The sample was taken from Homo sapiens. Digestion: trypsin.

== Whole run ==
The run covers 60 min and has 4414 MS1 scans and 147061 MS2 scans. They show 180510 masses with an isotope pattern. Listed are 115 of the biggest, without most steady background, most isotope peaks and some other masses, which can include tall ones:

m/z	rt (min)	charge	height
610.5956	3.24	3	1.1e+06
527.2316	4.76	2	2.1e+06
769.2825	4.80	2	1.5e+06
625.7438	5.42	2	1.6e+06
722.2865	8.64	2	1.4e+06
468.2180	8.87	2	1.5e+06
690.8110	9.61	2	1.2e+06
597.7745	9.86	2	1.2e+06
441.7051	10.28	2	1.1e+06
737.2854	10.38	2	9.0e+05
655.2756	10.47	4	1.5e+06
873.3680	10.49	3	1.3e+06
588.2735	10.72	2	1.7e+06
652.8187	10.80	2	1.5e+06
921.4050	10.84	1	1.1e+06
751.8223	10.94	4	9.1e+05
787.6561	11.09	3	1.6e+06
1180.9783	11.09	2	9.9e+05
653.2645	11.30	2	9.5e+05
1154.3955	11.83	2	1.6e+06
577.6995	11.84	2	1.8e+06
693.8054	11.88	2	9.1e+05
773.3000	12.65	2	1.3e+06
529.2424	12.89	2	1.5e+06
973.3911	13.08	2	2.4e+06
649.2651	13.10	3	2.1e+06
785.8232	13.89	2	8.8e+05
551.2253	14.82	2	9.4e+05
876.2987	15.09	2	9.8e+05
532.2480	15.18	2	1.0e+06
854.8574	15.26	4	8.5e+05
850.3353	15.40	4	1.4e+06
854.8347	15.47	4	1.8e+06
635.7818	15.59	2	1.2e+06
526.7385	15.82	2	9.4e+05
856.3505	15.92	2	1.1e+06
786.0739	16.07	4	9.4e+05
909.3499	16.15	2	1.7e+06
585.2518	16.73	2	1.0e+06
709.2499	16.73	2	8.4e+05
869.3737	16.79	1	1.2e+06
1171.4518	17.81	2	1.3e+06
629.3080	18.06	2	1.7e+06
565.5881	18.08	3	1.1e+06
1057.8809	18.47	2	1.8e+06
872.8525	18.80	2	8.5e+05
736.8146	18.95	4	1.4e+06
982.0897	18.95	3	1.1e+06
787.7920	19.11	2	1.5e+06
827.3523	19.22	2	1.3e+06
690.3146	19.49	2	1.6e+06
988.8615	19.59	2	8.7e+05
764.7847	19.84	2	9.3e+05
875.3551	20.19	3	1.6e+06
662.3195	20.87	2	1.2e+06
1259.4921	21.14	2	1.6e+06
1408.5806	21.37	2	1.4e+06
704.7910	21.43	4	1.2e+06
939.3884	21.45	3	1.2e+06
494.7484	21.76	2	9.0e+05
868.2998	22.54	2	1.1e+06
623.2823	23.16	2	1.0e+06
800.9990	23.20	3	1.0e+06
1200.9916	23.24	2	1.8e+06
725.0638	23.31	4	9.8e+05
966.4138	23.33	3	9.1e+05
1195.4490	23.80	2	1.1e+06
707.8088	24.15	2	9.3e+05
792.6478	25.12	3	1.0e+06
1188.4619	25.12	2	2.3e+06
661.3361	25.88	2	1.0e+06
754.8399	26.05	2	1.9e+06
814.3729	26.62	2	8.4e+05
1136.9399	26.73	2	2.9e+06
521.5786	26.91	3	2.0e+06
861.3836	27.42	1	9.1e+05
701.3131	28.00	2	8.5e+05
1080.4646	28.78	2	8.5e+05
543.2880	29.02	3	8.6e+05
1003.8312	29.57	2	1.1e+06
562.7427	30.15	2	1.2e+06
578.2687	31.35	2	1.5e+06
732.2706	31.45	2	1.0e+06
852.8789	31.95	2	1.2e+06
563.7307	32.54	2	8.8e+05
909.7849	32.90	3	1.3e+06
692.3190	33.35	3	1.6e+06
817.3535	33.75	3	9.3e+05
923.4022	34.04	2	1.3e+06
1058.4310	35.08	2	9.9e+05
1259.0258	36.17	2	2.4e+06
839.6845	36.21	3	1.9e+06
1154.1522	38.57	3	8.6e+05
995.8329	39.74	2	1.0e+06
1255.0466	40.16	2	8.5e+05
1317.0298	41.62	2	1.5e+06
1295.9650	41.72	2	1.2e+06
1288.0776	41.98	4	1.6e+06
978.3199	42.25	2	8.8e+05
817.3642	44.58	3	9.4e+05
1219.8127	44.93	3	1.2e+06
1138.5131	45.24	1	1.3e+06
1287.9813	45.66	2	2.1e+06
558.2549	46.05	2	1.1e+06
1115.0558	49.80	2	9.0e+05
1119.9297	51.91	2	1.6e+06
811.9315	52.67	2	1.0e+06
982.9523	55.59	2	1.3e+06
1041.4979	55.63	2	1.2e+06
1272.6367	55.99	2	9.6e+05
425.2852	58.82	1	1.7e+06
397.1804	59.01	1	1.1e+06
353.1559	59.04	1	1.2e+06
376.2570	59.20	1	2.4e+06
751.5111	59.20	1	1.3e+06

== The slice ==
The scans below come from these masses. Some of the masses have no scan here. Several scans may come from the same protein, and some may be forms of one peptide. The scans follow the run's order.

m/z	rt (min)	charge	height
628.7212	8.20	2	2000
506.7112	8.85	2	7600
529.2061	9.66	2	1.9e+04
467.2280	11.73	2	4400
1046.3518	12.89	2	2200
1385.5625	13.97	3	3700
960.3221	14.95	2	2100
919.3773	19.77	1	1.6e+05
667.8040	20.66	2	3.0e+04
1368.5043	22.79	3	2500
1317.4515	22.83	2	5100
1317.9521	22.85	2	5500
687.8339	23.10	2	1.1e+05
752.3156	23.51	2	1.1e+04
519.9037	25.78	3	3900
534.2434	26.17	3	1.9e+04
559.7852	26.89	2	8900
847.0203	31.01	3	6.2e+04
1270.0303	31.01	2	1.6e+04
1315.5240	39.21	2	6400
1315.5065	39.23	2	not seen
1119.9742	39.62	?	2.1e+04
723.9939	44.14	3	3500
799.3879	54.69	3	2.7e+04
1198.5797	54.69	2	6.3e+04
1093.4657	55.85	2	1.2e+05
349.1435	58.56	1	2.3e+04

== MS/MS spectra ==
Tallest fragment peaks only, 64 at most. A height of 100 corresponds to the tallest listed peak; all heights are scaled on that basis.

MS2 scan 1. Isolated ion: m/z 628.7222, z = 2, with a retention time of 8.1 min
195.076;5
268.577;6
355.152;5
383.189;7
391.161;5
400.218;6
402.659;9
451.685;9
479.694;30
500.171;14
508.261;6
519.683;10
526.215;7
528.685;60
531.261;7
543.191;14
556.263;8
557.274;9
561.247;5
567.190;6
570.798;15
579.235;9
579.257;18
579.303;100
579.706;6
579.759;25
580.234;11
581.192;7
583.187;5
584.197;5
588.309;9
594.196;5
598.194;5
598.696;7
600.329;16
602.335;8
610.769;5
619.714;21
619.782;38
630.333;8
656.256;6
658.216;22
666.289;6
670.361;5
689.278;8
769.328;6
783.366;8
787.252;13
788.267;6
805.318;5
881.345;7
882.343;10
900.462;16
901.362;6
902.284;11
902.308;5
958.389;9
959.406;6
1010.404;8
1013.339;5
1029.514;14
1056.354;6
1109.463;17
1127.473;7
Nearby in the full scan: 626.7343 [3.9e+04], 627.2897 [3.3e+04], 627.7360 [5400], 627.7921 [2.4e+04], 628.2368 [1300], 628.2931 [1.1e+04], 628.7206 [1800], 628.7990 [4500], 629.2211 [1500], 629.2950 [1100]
Peak identities: no ion series assigned
Potential peptides: unknown

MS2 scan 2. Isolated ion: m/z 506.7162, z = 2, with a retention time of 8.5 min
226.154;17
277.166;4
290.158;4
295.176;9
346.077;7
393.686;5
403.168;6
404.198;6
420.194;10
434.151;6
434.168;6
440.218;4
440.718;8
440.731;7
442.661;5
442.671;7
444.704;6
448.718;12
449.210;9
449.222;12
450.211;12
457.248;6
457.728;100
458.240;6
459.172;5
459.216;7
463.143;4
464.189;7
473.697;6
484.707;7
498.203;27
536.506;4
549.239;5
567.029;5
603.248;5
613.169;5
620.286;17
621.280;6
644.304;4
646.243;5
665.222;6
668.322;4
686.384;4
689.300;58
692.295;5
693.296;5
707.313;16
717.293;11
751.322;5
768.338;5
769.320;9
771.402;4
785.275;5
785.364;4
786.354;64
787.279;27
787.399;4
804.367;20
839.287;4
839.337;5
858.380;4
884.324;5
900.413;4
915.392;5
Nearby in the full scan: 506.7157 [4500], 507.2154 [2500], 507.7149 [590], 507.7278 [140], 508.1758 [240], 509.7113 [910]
Peak identities: 457.728 -> parent-H3PO4++ | 786.354 -> y7-H3PO4 | 689.300 -> y6-H3PO4 | 787.279 -> y6 | 498.203 -> parent-NH3++ | 226.154 -> b2 | 620.286 -> y5 | 295.176 -> b3-H3PO4 | 464.189 -> b4 | 442.671 -> y7++ | 434.151 -> y7-NH3++ | 549.239 -> y4 | 393.686 -> y7-H3PO4++ | 603.248 -> y5-NH3 | 884.324 -> y7
Potential peptides:
* KPS[+79.9663]AEMNR, 98%

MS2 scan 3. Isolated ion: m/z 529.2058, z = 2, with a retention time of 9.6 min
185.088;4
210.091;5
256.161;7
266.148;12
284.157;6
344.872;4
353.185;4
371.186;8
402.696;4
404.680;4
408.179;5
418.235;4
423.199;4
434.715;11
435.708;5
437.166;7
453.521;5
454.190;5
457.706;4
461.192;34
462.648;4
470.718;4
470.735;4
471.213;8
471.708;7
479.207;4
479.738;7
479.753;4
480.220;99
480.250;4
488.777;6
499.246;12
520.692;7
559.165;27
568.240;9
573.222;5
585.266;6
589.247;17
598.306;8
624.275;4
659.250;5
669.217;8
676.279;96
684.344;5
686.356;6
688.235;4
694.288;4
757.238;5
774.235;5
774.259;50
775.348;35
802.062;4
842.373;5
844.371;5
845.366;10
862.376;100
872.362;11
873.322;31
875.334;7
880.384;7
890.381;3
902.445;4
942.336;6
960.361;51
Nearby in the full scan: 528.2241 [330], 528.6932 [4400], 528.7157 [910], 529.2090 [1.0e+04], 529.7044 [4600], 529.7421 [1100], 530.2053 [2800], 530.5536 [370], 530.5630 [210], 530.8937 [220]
Peak identities: 862.376 -> y8-H3PO4 | 480.220 -> parent-H3PO4++ | 676.279 -> y6-H3PO4 | 960.361 -> y8 | 774.259 -> y6 | 775.348 -> y7-H3PO4 | 461.192 -> y4-H3PO4 | 873.322 -> y7 | 559.165 -> y4 | 589.247 -> y5-H3PO4 | 499.246 -> b5 | 266.148 -> b3-H2O | 371.186 -> b4 | 669.217 -> y5-H2O | 256.161 -> a3 | 520.692 -> parent-NH3++ | 437.166 -> y7++ | 942.336 -> y8-H2O | 284.157 -> b3 | 757.238 -> y6-NH3 | 353.185 -> b4-H2O | 185.088 -> b2
Potential peptides:
* PSVSQGC[+57.0215]S[+79.9663]R, 99%

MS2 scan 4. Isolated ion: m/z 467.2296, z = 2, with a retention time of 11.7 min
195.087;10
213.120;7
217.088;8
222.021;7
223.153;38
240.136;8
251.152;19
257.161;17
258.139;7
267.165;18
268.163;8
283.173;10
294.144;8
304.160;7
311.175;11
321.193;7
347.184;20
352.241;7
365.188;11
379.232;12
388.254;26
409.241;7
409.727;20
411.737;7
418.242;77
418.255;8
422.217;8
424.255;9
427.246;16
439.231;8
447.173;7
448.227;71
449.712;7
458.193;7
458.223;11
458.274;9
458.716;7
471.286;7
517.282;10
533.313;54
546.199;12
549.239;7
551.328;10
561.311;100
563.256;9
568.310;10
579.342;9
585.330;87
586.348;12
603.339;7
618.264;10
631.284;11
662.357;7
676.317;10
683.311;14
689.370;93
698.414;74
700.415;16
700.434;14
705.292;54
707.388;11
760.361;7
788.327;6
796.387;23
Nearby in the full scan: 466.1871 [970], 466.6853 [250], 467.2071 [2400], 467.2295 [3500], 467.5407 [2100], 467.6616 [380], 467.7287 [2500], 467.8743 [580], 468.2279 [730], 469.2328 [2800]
Peak identities: 561.311 -> b5-H3PO4 | 689.370 -> b6-H3PO4 | 585.330 -> y5-H3PO4 | 418.242 -> parent-H3PO4++ | 698.414 -> y6-H3PO4 | 448.227 -> b4-H3PO4 | 223.153 -> a2 | 388.254 -> y3 | 796.387 -> y6 | 347.184 -> b3-H2O | 251.152 -> b2 | 257.161 -> y2-H2O | 683.311 -> y5 | 546.199 -> b4 | 365.188 -> b3 | 458.223 -> parent-H2O++ | 458.716 -> parent-NH3++ | 258.139 -> y2-NH3 | 471.286 -> y4-H3PO4
Potential peptides:
* HLNT[+79.9663]IQK, 99%

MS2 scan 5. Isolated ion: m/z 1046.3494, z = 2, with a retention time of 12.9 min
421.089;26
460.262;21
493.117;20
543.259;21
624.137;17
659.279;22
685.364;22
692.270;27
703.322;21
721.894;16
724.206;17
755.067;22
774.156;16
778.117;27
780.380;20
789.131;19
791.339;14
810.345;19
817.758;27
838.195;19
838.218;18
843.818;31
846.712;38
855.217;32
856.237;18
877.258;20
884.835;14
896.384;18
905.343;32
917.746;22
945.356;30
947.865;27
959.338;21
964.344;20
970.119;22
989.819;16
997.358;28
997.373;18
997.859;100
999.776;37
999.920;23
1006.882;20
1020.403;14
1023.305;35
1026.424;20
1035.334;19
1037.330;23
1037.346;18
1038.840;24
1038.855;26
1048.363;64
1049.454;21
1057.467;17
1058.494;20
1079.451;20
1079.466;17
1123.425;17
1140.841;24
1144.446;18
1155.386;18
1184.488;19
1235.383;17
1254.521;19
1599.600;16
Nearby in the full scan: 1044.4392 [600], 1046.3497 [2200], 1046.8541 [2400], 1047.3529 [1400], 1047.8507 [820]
Peak identities: 1023.305 -> b9 | 692.270 -> y6-NH3 | 1254.521 -> y12 | 997.373 -> parent-H3PO4++ | 838.218 -> b7 | 1037.346 -> parent-H2O++ | 1599.600 -> y15
Potential peptides:
* GMHS[+79.9663]DDDANSDASSAC[+57.0215]SER, 40%

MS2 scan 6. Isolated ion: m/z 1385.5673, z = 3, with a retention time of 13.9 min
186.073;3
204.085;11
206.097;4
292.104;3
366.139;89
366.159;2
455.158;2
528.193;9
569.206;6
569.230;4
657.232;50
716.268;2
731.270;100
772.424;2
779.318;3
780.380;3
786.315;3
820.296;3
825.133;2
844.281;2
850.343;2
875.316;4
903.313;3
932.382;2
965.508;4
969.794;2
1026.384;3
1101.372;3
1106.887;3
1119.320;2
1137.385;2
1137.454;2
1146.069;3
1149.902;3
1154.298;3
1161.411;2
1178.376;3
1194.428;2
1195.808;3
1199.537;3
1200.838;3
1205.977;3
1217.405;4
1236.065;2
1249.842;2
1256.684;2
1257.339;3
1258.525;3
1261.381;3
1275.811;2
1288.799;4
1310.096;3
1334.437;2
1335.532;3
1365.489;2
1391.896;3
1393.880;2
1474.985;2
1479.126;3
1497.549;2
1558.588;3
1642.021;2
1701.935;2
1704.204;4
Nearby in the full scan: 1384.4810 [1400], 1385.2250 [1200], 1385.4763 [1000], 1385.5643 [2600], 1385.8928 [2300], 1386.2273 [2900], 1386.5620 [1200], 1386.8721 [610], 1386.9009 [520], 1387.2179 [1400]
Peak identities: no ion series assigned
Potential peptides: no peptide assigned

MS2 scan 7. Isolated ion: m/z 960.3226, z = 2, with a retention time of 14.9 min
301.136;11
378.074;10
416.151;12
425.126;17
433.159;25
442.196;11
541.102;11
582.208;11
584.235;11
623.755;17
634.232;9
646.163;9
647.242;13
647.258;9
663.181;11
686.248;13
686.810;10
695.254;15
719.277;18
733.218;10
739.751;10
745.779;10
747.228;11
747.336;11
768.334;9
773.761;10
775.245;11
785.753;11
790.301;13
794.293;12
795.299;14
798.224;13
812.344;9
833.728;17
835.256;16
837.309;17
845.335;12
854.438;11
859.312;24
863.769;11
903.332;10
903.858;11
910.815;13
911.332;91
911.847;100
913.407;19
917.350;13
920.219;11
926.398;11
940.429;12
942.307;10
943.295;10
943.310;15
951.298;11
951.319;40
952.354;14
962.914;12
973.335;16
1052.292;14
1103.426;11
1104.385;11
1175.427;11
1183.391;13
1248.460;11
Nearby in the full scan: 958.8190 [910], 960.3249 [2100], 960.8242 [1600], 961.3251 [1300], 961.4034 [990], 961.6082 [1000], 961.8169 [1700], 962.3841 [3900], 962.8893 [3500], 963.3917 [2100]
Peak identities: 911.332 -> parent-H3PO4++ | 951.319 -> parent-H2O++ | 433.159 -> y4-H3PO4 | 719.277 -> b6 | 794.293 -> b14-H3PO4++ | 1175.427 -> b10 | 646.163 -> y5 | 647.258 -> y6-H3PO4
Potential peptides:
* EDAEHHPDEDVDES[+79.9663]ES, 85%

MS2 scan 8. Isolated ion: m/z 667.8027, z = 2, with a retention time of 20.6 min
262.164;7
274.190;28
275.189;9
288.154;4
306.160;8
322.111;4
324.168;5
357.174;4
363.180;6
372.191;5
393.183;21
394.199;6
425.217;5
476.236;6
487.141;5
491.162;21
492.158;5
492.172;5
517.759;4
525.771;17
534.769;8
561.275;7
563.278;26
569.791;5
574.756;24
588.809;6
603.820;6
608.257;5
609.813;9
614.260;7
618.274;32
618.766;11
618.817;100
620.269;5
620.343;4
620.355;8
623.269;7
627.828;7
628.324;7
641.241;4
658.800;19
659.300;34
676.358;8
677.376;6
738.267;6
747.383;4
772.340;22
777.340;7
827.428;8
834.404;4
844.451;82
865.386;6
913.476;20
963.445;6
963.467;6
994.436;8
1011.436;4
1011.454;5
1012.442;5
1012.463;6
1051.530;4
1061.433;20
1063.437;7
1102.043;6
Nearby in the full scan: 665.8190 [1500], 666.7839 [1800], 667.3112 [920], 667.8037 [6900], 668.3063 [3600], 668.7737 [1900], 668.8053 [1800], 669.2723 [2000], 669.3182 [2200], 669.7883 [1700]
Peak identities: 618.817 -> parent-H3PO4++ | 844.451 -> y8 | 659.300 -> parent-NH3++ | 618.274 -> y11++ | 274.190 -> y2 | 563.278 -> y5 | 574.756 -> y10++ | 772.340 -> b7 | 491.162 -> b4 | 393.183 -> b4-H3PO4 | 1061.433 -> b10 | 913.476 -> y9-H3PO4 | 658.800 -> parent-H2O++ | 525.771 -> y10-H3PO4++ | 827.428 -> y8-NH3 | 994.436 -> y9-NH3 | 306.160 -> b3-H2O | 676.358 -> y6 | 561.275 -> b6-H3PO4 | 963.445 -> b10-H3PO4 | 324.168 -> b3 | 1011.454 -> y9 | 372.191 -> y3-NH3 | 641.241 -> b6-H2O | 288.154 -> internal-LSS
Potential peptides:
* VSHS[+79.9663]PALSSDVR, 99%

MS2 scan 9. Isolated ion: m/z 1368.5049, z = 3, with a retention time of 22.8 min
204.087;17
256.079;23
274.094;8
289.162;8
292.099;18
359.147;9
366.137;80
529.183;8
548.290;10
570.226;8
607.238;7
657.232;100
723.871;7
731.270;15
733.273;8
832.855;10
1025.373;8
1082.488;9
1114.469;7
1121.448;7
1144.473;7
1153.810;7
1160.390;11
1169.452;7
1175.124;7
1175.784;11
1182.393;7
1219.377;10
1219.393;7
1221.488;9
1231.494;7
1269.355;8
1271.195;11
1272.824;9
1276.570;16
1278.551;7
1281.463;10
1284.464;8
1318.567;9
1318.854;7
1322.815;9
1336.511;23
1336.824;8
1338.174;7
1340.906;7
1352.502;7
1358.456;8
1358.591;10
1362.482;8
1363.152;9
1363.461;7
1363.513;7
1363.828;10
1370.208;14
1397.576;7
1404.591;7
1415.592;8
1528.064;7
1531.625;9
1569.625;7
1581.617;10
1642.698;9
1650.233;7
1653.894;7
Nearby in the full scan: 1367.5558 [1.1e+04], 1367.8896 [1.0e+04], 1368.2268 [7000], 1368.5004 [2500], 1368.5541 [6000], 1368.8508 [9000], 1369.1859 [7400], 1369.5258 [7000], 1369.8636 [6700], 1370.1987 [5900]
Peak identities: no ion series assigned
Potential peptides: no peptide assigned

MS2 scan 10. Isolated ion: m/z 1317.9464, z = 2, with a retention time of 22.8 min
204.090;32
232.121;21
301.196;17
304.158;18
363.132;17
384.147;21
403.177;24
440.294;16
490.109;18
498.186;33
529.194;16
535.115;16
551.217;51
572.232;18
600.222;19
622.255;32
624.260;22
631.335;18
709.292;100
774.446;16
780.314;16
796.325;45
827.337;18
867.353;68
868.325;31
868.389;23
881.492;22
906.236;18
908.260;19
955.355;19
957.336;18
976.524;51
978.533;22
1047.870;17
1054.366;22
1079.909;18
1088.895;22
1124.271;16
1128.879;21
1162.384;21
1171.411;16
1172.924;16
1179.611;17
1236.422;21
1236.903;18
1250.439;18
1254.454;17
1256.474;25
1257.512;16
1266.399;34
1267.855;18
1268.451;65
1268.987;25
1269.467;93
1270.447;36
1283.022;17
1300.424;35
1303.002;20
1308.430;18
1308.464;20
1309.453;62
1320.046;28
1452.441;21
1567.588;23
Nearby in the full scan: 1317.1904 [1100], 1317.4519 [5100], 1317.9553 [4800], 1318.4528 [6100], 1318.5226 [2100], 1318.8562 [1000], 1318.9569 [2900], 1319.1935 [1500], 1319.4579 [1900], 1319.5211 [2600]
Peak identities: 709.292 -> y6 | 867.353 -> y8 | 1268.451 -> parent-H3PO4++ | 551.217 -> y4 | 796.325 -> y7 | 1300.424 -> b11 | 622.255 -> y5 | 868.325 -> b7 | 1162.384 -> y21-H2O++ | 1308.464 -> parent-H2O++ | 955.355 -> b8 | 600.222 -> b5 | 572.232 -> a5 | 304.158 -> y2 | 1171.411 -> y21++
Potential peptides:
* YESYGMHSDDDANS[+79.9663]DASSAC[+57.0215]SER via the M+1 peak, 75%
* YESYGMHSDDDAN[+0.9840]S[+79.9663]DASSAC[+57.0215]SER, 15%
* YESYGMHS[+79.9663]DDDANSDASSAC[+57.0215]SER via the M+1 peak, 10%

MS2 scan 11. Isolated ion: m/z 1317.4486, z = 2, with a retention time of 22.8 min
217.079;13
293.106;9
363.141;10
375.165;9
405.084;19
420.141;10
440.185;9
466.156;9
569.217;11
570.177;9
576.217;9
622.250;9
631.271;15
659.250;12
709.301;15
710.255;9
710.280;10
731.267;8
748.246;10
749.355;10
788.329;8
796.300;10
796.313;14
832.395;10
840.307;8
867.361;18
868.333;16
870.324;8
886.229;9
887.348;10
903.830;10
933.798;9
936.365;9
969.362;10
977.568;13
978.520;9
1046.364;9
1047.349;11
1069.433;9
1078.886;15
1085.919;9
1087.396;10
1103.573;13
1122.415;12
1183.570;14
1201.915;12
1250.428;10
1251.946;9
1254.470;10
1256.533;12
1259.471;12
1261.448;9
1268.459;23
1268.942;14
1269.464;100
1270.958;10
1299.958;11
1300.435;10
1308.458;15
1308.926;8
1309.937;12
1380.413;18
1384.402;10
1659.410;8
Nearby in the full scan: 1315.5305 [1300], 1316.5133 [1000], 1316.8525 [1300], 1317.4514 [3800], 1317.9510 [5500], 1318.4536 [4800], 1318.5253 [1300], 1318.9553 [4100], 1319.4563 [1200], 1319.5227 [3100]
Peak identities: 1268.459 -> parent-H3PO4++ | 867.361 -> y8 | 1380.413 -> b11 | 868.333 -> b7 | 1308.458 -> parent-H2O++ | 709.301 -> y6 | 1078.886 -> y20-H3PO4++ | 796.313 -> y7 | 1122.415 -> y21-H3PO4++ | 622.250 -> y5 | 1069.433 -> y10 | 1046.364 -> y19++ | 1308.926 -> parent-NH3++ | 731.267 -> b6
Potential peptides:
* YESYGMHS[+79.9663]DDDANSDASSAC[+57.0215]SER, 95%
* YESYGMHSDDDANS[+79.9663]DASSAC[+57.0215]SER, 5%

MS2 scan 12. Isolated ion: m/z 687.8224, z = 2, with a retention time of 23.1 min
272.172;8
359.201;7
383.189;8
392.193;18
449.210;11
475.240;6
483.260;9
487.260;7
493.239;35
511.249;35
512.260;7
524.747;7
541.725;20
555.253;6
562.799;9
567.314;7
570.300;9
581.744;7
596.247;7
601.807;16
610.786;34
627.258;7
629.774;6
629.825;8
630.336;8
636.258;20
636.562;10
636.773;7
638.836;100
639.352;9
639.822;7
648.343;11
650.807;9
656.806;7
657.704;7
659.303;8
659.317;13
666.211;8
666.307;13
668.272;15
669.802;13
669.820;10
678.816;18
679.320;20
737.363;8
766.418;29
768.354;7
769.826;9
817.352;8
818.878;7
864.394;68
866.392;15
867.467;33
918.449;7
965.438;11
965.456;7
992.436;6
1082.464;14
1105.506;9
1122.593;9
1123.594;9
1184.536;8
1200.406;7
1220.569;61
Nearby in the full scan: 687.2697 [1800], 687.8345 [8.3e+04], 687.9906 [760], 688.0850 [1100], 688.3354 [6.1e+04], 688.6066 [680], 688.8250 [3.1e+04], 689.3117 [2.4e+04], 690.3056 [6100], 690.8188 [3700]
Peak identities: 638.836 -> parent-H3PO4++ | 864.394 -> y8 | 1220.569 -> y12 | 493.239 -> b6-H2O | 511.249 -> b6 | 610.786 -> y12++ | 867.467 -> y9-H3PO4 | 766.418 -> y8-H3PO4 | 679.320 -> parent-NH3++ | 678.816 -> parent-H2O++ | 392.193 -> b5-H2O | 668.272 -> y6 | 659.317 -> y13++ | 965.438 -> y9 | 570.300 -> y6-H3PO4 | 650.807 -> y13-NH3++ | 1123.594 -> y12-H3PO4 M+1 | 1122.593 -> y12-H3PO4 | 1105.506 -> y11-H2O | 359.201 -> y3 | 524.747 -> y10-H2O++
Potential peptides:
* GPPGTTPVAAS[+79.9663]PSR, 90%

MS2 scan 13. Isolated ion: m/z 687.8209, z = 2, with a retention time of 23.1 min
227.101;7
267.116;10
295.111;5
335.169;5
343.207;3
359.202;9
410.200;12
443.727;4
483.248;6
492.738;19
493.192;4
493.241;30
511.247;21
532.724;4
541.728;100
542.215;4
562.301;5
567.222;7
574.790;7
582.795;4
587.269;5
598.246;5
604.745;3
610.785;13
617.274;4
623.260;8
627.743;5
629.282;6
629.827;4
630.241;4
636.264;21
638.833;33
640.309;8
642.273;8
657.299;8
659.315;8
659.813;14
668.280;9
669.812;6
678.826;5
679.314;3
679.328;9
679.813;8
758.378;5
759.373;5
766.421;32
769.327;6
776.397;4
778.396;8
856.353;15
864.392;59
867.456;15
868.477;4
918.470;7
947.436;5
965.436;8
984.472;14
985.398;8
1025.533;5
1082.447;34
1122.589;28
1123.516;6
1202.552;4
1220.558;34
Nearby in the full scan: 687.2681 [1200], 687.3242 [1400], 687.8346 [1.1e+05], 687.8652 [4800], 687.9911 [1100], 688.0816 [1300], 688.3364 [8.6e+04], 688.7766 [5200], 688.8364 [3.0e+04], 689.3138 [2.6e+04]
Same precursor as scan 12 and at about the same time. Recurring here: that scan's b6, y3, y6, y8, y9, y12, y12++ and y13++.
Peak identities: 864.392 -> y8 | 1220.558 -> y12 | 638.833 -> parent-H3PO4++ | 766.421 -> y8-H3PO4 | 493.241 -> b6-H2O | 1122.589 -> y12-H3PO4 | 511.247 -> b6 | 867.456 -> y9-H3PO4 | 610.785 -> y12++ | 410.200 -> b5 | 359.202 -> y3 | 668.280 -> y6 | 965.436 -> y9 | 778.396 -> b9 | 659.315 -> y13++ | 918.470 -> b11-H3PO4 | 1123.516 -> y11 | 1025.533 -> y11-H3PO4 | 947.436 -> y9-H2O | 678.826 -> parent-H2O++ | 1202.552 -> y12-H2O | 679.314 -> parent-NH3++
Potential peptides:
* GPPGTTPVAAS[+79.9663]PSR, 98%

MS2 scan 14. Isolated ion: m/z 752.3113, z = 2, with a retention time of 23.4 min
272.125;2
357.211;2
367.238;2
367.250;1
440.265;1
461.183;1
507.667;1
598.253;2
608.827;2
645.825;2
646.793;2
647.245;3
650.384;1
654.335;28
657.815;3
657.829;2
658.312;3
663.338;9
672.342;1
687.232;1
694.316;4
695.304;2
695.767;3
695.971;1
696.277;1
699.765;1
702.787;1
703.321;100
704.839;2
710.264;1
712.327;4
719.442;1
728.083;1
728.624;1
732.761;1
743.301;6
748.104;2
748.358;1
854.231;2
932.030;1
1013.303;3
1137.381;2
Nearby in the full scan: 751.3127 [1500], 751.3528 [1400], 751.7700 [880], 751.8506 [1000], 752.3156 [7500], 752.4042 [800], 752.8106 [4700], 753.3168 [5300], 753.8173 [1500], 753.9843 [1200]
Peak identities: 703.321 -> parent-H3PO4++ | 743.301 -> parent-H2O++ | 647.245 -> y10++ | 695.767 -> y11++ | 1137.381 -> y9 | 854.231 -> y6 | 646.793 -> y11-H3PO4++ | 598.253 -> y10-H3PO4++ | 440.265 -> internal-RPSV | 687.232 -> y5 | 367.250 -> b3
Potential peptides:
* IPRPSVS[+79.9663]QGC[+57.0215]S[+79.9663]R, 75%
* IPRPS[+79.9663]VSQGC[+57.0215]S[+79.9663]R, 15%

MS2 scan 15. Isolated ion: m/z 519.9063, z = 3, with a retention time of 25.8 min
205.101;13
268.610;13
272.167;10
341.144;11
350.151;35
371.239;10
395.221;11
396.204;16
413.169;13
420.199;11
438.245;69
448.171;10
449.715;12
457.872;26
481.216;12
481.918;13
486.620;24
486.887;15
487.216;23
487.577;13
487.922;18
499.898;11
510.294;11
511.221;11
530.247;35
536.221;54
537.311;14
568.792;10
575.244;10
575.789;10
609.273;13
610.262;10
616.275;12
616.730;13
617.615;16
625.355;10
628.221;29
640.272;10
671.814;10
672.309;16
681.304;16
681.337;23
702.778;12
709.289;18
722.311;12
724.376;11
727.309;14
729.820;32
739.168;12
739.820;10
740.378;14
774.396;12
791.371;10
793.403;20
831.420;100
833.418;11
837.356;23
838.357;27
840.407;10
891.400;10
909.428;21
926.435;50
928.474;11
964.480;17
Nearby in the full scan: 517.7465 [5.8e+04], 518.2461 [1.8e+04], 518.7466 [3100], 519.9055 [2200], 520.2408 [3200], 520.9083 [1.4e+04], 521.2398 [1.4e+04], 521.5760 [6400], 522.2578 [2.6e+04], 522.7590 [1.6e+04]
Peak identities: 831.420 -> y7 | 530.247 -> b5-H3PO4 | 729.820 -> y12++ | 628.221 -> b5 | 457.872 -> y11+++ | 774.396 -> y6 | 510.294 -> y4 | 568.792 -> y10-H3PO4++
Potential peptides:
* VSHS[+79.9663]HVGYTLSYK, 85%
* VS[+79.9663]HSHVGYTLSYK, 15%

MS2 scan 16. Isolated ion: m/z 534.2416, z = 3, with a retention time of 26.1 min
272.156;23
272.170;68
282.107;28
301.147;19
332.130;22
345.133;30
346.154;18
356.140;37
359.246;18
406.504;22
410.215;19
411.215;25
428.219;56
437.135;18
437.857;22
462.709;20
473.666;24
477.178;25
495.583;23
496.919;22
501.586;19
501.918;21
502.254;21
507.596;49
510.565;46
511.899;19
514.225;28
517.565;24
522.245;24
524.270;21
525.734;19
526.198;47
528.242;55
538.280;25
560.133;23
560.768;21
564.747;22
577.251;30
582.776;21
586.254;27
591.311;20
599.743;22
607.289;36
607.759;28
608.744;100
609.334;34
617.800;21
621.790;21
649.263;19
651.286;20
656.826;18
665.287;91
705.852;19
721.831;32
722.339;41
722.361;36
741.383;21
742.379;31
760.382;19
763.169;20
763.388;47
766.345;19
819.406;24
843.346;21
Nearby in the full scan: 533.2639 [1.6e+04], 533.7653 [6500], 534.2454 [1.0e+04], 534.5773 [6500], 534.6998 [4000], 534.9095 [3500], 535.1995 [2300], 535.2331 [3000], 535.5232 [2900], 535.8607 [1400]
Peak identities: 608.744 -> y10++ | 665.287 -> b12++ | 272.170 -> y2 | 428.219 -> y4-H3PO4 | 528.242 -> parent-H2O+++ | 763.388 -> y7-H3PO4 | 526.198 -> y4 | 510.565 -> y13+++ | 722.361 -> b7-H2O | 609.334 -> b6 | 721.831 -> y12++ | 538.280 -> b10++ | 819.406 -> b8-H2O | 272.156 -> b3 | 332.130 -> y5++ | 599.743 -> y10-H2O++ | 502.254 -> parent-H3PO4+++ M+2 | 843.346 -> y7-H2O | 501.918 -> parent-H3PO4+++ M+1 | 591.311 -> b6-H2O | 501.586 -> parent-H3PO4+++ | 410.215 -> b8-H2O++
Potential peptides:
* ASLLHSMPTHSS[+79.9663]PR, 85%
* ASLLHSMPTHS[+79.9663]SPR, 15%

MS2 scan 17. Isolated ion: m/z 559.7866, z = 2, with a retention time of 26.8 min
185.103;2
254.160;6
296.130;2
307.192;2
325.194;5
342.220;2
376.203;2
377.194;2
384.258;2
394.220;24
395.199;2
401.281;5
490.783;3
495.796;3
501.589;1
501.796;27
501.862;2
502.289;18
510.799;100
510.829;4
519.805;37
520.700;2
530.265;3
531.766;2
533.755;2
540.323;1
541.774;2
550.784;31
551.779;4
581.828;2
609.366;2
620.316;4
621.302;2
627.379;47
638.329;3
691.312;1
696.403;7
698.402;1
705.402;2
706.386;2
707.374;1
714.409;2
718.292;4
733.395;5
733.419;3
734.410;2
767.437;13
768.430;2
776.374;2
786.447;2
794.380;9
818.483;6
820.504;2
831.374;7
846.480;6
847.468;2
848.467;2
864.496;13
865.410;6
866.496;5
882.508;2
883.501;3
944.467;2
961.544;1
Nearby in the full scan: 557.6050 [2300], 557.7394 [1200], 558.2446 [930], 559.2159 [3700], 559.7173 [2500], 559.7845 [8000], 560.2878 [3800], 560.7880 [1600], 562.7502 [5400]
Peak identities: 510.799 -> parent-H3PO4++ | 627.379 -> y5 | 550.784 -> parent-H2O++ | 394.220 -> b4-H3PO4 | 864.496 -> y8-H3PO4 | 767.437 -> y7-H3PO4 | 794.380 -> y6 | 831.374 -> b7 | 696.403 -> y6-H3PO4 | 846.480 -> b8-H3PO4 | 254.160 -> b2 | 865.410 -> y7 | 401.281 -> y3 | 733.395 -> b7-H3PO4 | 325.194 -> b3 | 718.292 -> b6 | 620.316 -> b6-H3PO4 | 776.374 -> y6-H2O | 609.366 -> y5-H2O | 944.467 -> b8 | 384.258 -> y3-NH3 | 307.192 -> b3-H2O
Potential peptides:
* RPAS[+79.9663]PELLR, 99%

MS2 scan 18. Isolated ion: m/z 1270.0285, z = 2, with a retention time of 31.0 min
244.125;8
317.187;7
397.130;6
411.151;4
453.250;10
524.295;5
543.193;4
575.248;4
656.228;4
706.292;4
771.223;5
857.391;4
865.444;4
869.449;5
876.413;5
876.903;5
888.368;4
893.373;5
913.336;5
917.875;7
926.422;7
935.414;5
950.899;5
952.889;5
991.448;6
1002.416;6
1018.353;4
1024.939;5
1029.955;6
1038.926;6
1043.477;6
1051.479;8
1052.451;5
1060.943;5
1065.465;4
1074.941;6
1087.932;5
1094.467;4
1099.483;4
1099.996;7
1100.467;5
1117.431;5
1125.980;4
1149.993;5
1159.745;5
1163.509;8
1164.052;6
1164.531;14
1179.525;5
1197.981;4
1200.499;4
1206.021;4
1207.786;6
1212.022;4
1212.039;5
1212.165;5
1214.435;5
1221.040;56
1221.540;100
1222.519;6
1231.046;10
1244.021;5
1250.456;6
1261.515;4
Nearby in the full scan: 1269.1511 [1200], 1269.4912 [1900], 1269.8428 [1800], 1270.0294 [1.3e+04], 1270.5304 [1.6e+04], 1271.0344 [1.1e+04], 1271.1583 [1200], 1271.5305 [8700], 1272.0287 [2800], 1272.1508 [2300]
Peak identities: 1221.540 -> parent-H3PO4++ M+1 | 1221.040 -> parent-H3PO4++ | 244.125 -> b2 | 991.448 -> y19++ | 1038.926 -> b20-H3PO4++ | 876.413 -> y17++ | 771.223 -> b6-NH3 | 1214.435 -> b10-H2O | 1087.932 -> b20++ | 1099.483 -> y21-H3PO4++ | 575.248 -> b5-H3PO4 | 865.444 -> y9 | 1261.515 -> parent-NH3++
Potential peptides:
* DKS[+79.9663]FDDEESVDGNRPSSAASAFK, 90%

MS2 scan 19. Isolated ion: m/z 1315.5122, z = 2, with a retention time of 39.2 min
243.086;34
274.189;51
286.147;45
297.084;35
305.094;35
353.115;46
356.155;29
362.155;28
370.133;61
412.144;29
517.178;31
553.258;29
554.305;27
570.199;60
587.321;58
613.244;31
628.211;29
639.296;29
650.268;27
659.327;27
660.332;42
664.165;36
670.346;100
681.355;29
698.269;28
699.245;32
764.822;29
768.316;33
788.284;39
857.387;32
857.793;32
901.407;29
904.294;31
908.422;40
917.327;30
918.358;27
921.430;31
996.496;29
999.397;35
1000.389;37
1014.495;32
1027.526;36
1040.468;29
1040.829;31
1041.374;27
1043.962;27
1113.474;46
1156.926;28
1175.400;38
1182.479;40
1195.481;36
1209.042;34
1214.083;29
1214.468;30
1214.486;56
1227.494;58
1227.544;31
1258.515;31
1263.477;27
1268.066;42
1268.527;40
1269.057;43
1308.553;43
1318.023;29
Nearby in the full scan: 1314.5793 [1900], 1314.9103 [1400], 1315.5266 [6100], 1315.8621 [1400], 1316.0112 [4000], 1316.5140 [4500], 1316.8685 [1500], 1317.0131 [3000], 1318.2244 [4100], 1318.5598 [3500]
Peak identities: 670.346 -> y6-H3PO4 | 1227.494 -> y10 | 587.321 -> y5 | 274.189 -> y2 | 1308.553 -> y11-H2O | 788.284 -> b7 | 1175.400 -> b10 | 1195.481 -> y20-H3PO4++ | 999.397 -> y8 | 768.316 -> y6 | 1014.495 -> y9-H3PO4 | 917.327 -> b8 | 901.407 -> y8-H3PO4
Potential peptides:
* AAEEEEEEEEEVDLAC[+57.0215]T[+79.9663]PTDVR, 50%
* AAEEEEEEEEEVDLAC[+57.0215]TPT[+79.9663]DVR, 40%

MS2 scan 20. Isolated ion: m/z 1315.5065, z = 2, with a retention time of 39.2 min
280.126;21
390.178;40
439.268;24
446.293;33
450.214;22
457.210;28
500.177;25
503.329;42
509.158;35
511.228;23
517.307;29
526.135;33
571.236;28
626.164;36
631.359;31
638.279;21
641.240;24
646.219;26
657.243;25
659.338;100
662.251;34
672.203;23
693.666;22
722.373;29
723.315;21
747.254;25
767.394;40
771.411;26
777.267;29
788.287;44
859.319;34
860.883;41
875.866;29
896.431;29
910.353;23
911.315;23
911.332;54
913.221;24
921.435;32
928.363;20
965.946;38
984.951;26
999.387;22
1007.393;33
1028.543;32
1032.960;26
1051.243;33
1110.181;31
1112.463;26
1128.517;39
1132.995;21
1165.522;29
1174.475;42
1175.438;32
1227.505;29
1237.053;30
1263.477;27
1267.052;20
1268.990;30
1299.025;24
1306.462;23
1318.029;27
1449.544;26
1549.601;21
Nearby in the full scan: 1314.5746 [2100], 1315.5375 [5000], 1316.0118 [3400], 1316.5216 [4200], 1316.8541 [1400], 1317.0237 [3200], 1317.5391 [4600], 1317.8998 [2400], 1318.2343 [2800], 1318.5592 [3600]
Peak identities: 911.332 -> y7-NH3 | 788.287 -> b7 | 1175.438 -> b10 | 1227.505 -> y10 | 1112.463 -> y9 | 641.240 -> b6-H2O | 910.353 -> y7-H2O | 999.387 -> y8 | 928.363 -> y7
Potential peptides:
* AAEEEEEEEEEVDLAC[+57.0215]T[+79.9663]PTDVR, 60%
* AAEEEEEEEEEVDLAC[+57.0215]TPT[+79.9663]DVR, 30%

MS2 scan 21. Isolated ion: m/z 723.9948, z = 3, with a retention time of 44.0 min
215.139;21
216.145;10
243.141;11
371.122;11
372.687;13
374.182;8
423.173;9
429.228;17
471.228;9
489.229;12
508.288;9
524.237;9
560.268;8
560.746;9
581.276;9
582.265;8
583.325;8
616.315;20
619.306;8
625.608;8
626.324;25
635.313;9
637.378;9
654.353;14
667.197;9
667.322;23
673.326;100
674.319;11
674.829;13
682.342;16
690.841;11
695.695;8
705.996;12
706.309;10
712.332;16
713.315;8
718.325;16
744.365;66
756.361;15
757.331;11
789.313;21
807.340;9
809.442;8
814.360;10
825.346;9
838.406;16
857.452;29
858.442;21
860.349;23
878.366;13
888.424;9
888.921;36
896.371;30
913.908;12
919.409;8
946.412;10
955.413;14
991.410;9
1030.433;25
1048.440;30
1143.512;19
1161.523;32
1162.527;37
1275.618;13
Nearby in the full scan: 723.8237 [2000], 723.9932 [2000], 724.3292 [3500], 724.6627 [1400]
Peak identities: 673.326 -> b6 | 1162.527 -> b10 M+1 | 1161.523 -> b10 | 896.371 -> y8 | 1048.440 -> b9 | 1030.433 -> b9-H2O | 1143.512 -> b10-H2O | 718.325 -> parent-NH3+++ | 878.366 -> y8-H2O
Potential peptides:
* IQSETNQC[+57.0215]SLISNGPS[+79.9663]LEL, 45%
* IQSETNQC[+57.0215]SLIS[+79.9663]NGPSLEL, 15%

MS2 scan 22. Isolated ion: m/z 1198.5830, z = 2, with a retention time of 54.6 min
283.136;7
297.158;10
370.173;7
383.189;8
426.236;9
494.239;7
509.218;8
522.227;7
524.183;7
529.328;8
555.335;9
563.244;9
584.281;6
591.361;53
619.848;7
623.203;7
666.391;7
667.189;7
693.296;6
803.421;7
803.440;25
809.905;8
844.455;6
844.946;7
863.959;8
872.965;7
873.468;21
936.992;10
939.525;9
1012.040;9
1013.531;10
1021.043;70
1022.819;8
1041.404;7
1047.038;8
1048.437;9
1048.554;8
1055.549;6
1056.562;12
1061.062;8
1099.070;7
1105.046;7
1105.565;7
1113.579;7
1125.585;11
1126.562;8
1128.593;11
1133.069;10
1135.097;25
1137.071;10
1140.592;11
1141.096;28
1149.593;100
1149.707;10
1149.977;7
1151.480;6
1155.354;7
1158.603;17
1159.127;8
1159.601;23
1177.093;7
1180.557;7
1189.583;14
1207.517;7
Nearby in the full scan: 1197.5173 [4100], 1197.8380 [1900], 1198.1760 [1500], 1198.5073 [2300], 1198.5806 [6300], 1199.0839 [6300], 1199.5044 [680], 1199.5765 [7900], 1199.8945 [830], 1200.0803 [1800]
Peak identities: 1149.593 -> parent-H3PO4++ | 1021.043 -> y20++ | 591.361 -> y5 | 803.440 -> y7 | 1189.583 -> parent-H2O++ | 936.992 -> y18++ | 297.158 -> internal-PAQ | 1012.040 -> y20-H2O++ | 863.959 -> y17-H2O++ | 383.189 -> internal-PDLG | 524.183 -> b5 | 1099.070 -> y22-H3PO4++ | 872.965 -> y17++ | 1055.549 -> y21-H3PO4++ | 844.455 -> y16++
Potential peptides:
* TSS[+79.9663]PAQGAEASVSALRPDLGFVR, 85%

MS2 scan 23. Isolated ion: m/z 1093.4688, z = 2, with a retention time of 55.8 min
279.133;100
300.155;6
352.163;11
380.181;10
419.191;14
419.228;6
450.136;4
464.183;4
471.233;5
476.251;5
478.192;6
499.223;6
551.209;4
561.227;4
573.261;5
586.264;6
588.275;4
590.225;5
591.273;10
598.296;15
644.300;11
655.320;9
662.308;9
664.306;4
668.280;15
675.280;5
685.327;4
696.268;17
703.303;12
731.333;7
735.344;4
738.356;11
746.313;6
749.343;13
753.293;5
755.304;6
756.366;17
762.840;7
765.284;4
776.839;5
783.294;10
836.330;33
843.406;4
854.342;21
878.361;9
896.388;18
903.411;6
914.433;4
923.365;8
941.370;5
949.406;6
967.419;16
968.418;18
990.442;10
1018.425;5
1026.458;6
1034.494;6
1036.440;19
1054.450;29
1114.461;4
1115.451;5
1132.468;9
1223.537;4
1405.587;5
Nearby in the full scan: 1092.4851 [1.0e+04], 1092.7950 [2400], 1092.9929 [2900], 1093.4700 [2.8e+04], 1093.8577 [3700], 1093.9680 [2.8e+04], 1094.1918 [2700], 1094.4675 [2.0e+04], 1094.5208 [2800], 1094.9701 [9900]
Peak identities: 279.133 -> y2 | 1054.450 -> b11 | 1036.440 -> b11-H2O | 968.418 -> b10 M+1 | 896.388 -> b9 | 967.419 -> b10 | 419.191 -> y4-H2O | 749.343 -> b8 | 644.300 -> b7-H2O | 591.273 -> b6 | 380.181 -> y3 | 1132.468 -> y10 | 662.308 -> b7 | 878.361 -> b9-H2O | 731.333 -> b8-H2O | 949.406 -> b10-H2O | 1034.494 -> y10-H3PO4 | 1026.458 -> a11 | 300.155 -> b3 | 573.261 -> b6-H2O | 1115.451 -> y10-NH3 | 1405.587 -> b15-H3PO4 | 1114.461 -> y10-H2O | 450.136 -> internal-PANS[+79.9663]
Potential peptides:
* LADFGSASM[+15.9949]ASPANS[+79.9663]FVGTPY, 90%
* LADFGSASM[+15.9949]ASPANSFVGT[+79.9663]PY, 5%

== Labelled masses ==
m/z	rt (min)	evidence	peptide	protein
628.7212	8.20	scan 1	no label	-
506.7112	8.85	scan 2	KPS[+79.9663]AEMNR	HSH2D
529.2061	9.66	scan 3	PSVSQGC[+57.0215]S[+79.9663]R	CLASP2
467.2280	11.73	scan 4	HLNT[+79.9663]IQK	TAOK1
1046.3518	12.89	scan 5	GMHS[+79.9663]DDDANSDASSAC[+57.0215]SER (only a guess)	CLASP2, if the peptide is right
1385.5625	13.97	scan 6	no label	-
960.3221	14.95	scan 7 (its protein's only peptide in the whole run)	EDAEHHPDEDVDES[+79.9663]ES	CRNKL1 (rests on one peptide)
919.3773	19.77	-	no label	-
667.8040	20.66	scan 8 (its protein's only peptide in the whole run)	VSHS[+79.9663]PALSSDVR	ARID2 (rests on one peptide)
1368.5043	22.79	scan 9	no label	-
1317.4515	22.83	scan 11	YESYGMHS[+79.9663]DDDANSDASSAC[+57.0215]SER (site uncertain)	CLASP2
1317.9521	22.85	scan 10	YESYGMHSDDDANS[+79.9663]DASSAC[+57.0215]SER via the M+1 peak (modification uncertain)	CLASP2
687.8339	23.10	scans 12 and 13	GPPGTTPVAAS[+79.9663]PSR	ASCL2
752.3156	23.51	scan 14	IPRPSVS[+79.9663]QGC[+57.0215]S[+79.9663]R (site uncertain)	CLASP2
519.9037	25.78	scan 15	VSHS[+79.9663]HVGYTLSYK (site uncertain)	HSH2D
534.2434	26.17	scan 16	ASLLHSMPTHSS[+79.9663]PR (site uncertain)	CLASP2
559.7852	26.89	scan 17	RPAS[+79.9663]PELLR	ASCL2
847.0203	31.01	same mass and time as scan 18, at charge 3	DKS[+79.9663]FDDEESVDGNRPSSAASAFK	CLASP2
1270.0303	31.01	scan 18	DKS[+79.9663]FDDEESVDGNRPSSAASAFK	CLASP2
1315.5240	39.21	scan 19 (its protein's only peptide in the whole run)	AAEEEEEEEEEVDLAC[+57.0215]T[+79.9663]PTDVR (site uncertain)	CCND1 (rests on one peptide)
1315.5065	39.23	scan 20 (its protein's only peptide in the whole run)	AAEEEEEEEEEVDLAC[+57.0215]T[+79.9663]PTDVR (site uncertain)	CCND1 (rests on one peptide)
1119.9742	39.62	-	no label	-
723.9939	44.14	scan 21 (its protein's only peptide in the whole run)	IQSETNQC[+57.0215]SLISNGPS[+79.9663]LEL (only a guess)	ARID2, if the peptide is right (rests on one peptide)
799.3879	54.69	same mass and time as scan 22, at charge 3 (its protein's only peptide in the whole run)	TSS[+79.9663]PAQGAEASVSALRPDLGFVR	PLLP (rests on one peptide)
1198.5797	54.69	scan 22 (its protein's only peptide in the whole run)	TSS[+79.9663]PAQGAEASVSALRPDLGFVR	PLLP (rests on one peptide)
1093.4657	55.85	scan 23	LADFGSASM[+15.9949]ASPANS[+79.9663]FVGTPY (site uncertain)	TAOK1 (or a close relative)
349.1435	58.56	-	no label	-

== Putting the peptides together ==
- Scans 2 and 15: 2 peptides of Hematopoietic SH2 domain-containing protein (HSH2D, Q96JZ2). These scans cover residues 60-72 and 173-180 of its 352 residues.
- Scans 3, 10, 11, 14, 16 and 18: 5 peptides of CLIP-associating protein 2 (CLASP2, O75122). These scans cover residues 6-28, 519-530, 614-636 and 1002-1015 of its 1294 residues. Scan 5 may belong here too.
- Scans 4 and 23: 2 peptides of Serine/threonine-protein kinase TAO1 (TAOK1, Q7L7X3). These scans cover residues 167-187 and 666-672 of its 1001 residues. 1 of the peptides could also come from a close relative.
- Scans 12, 13 and 17: 2 peptides of Achaete-scute homolog 2 (ASCL2, Q99929). These scans cover residues 25-33 and 132-145 of its 193 residues.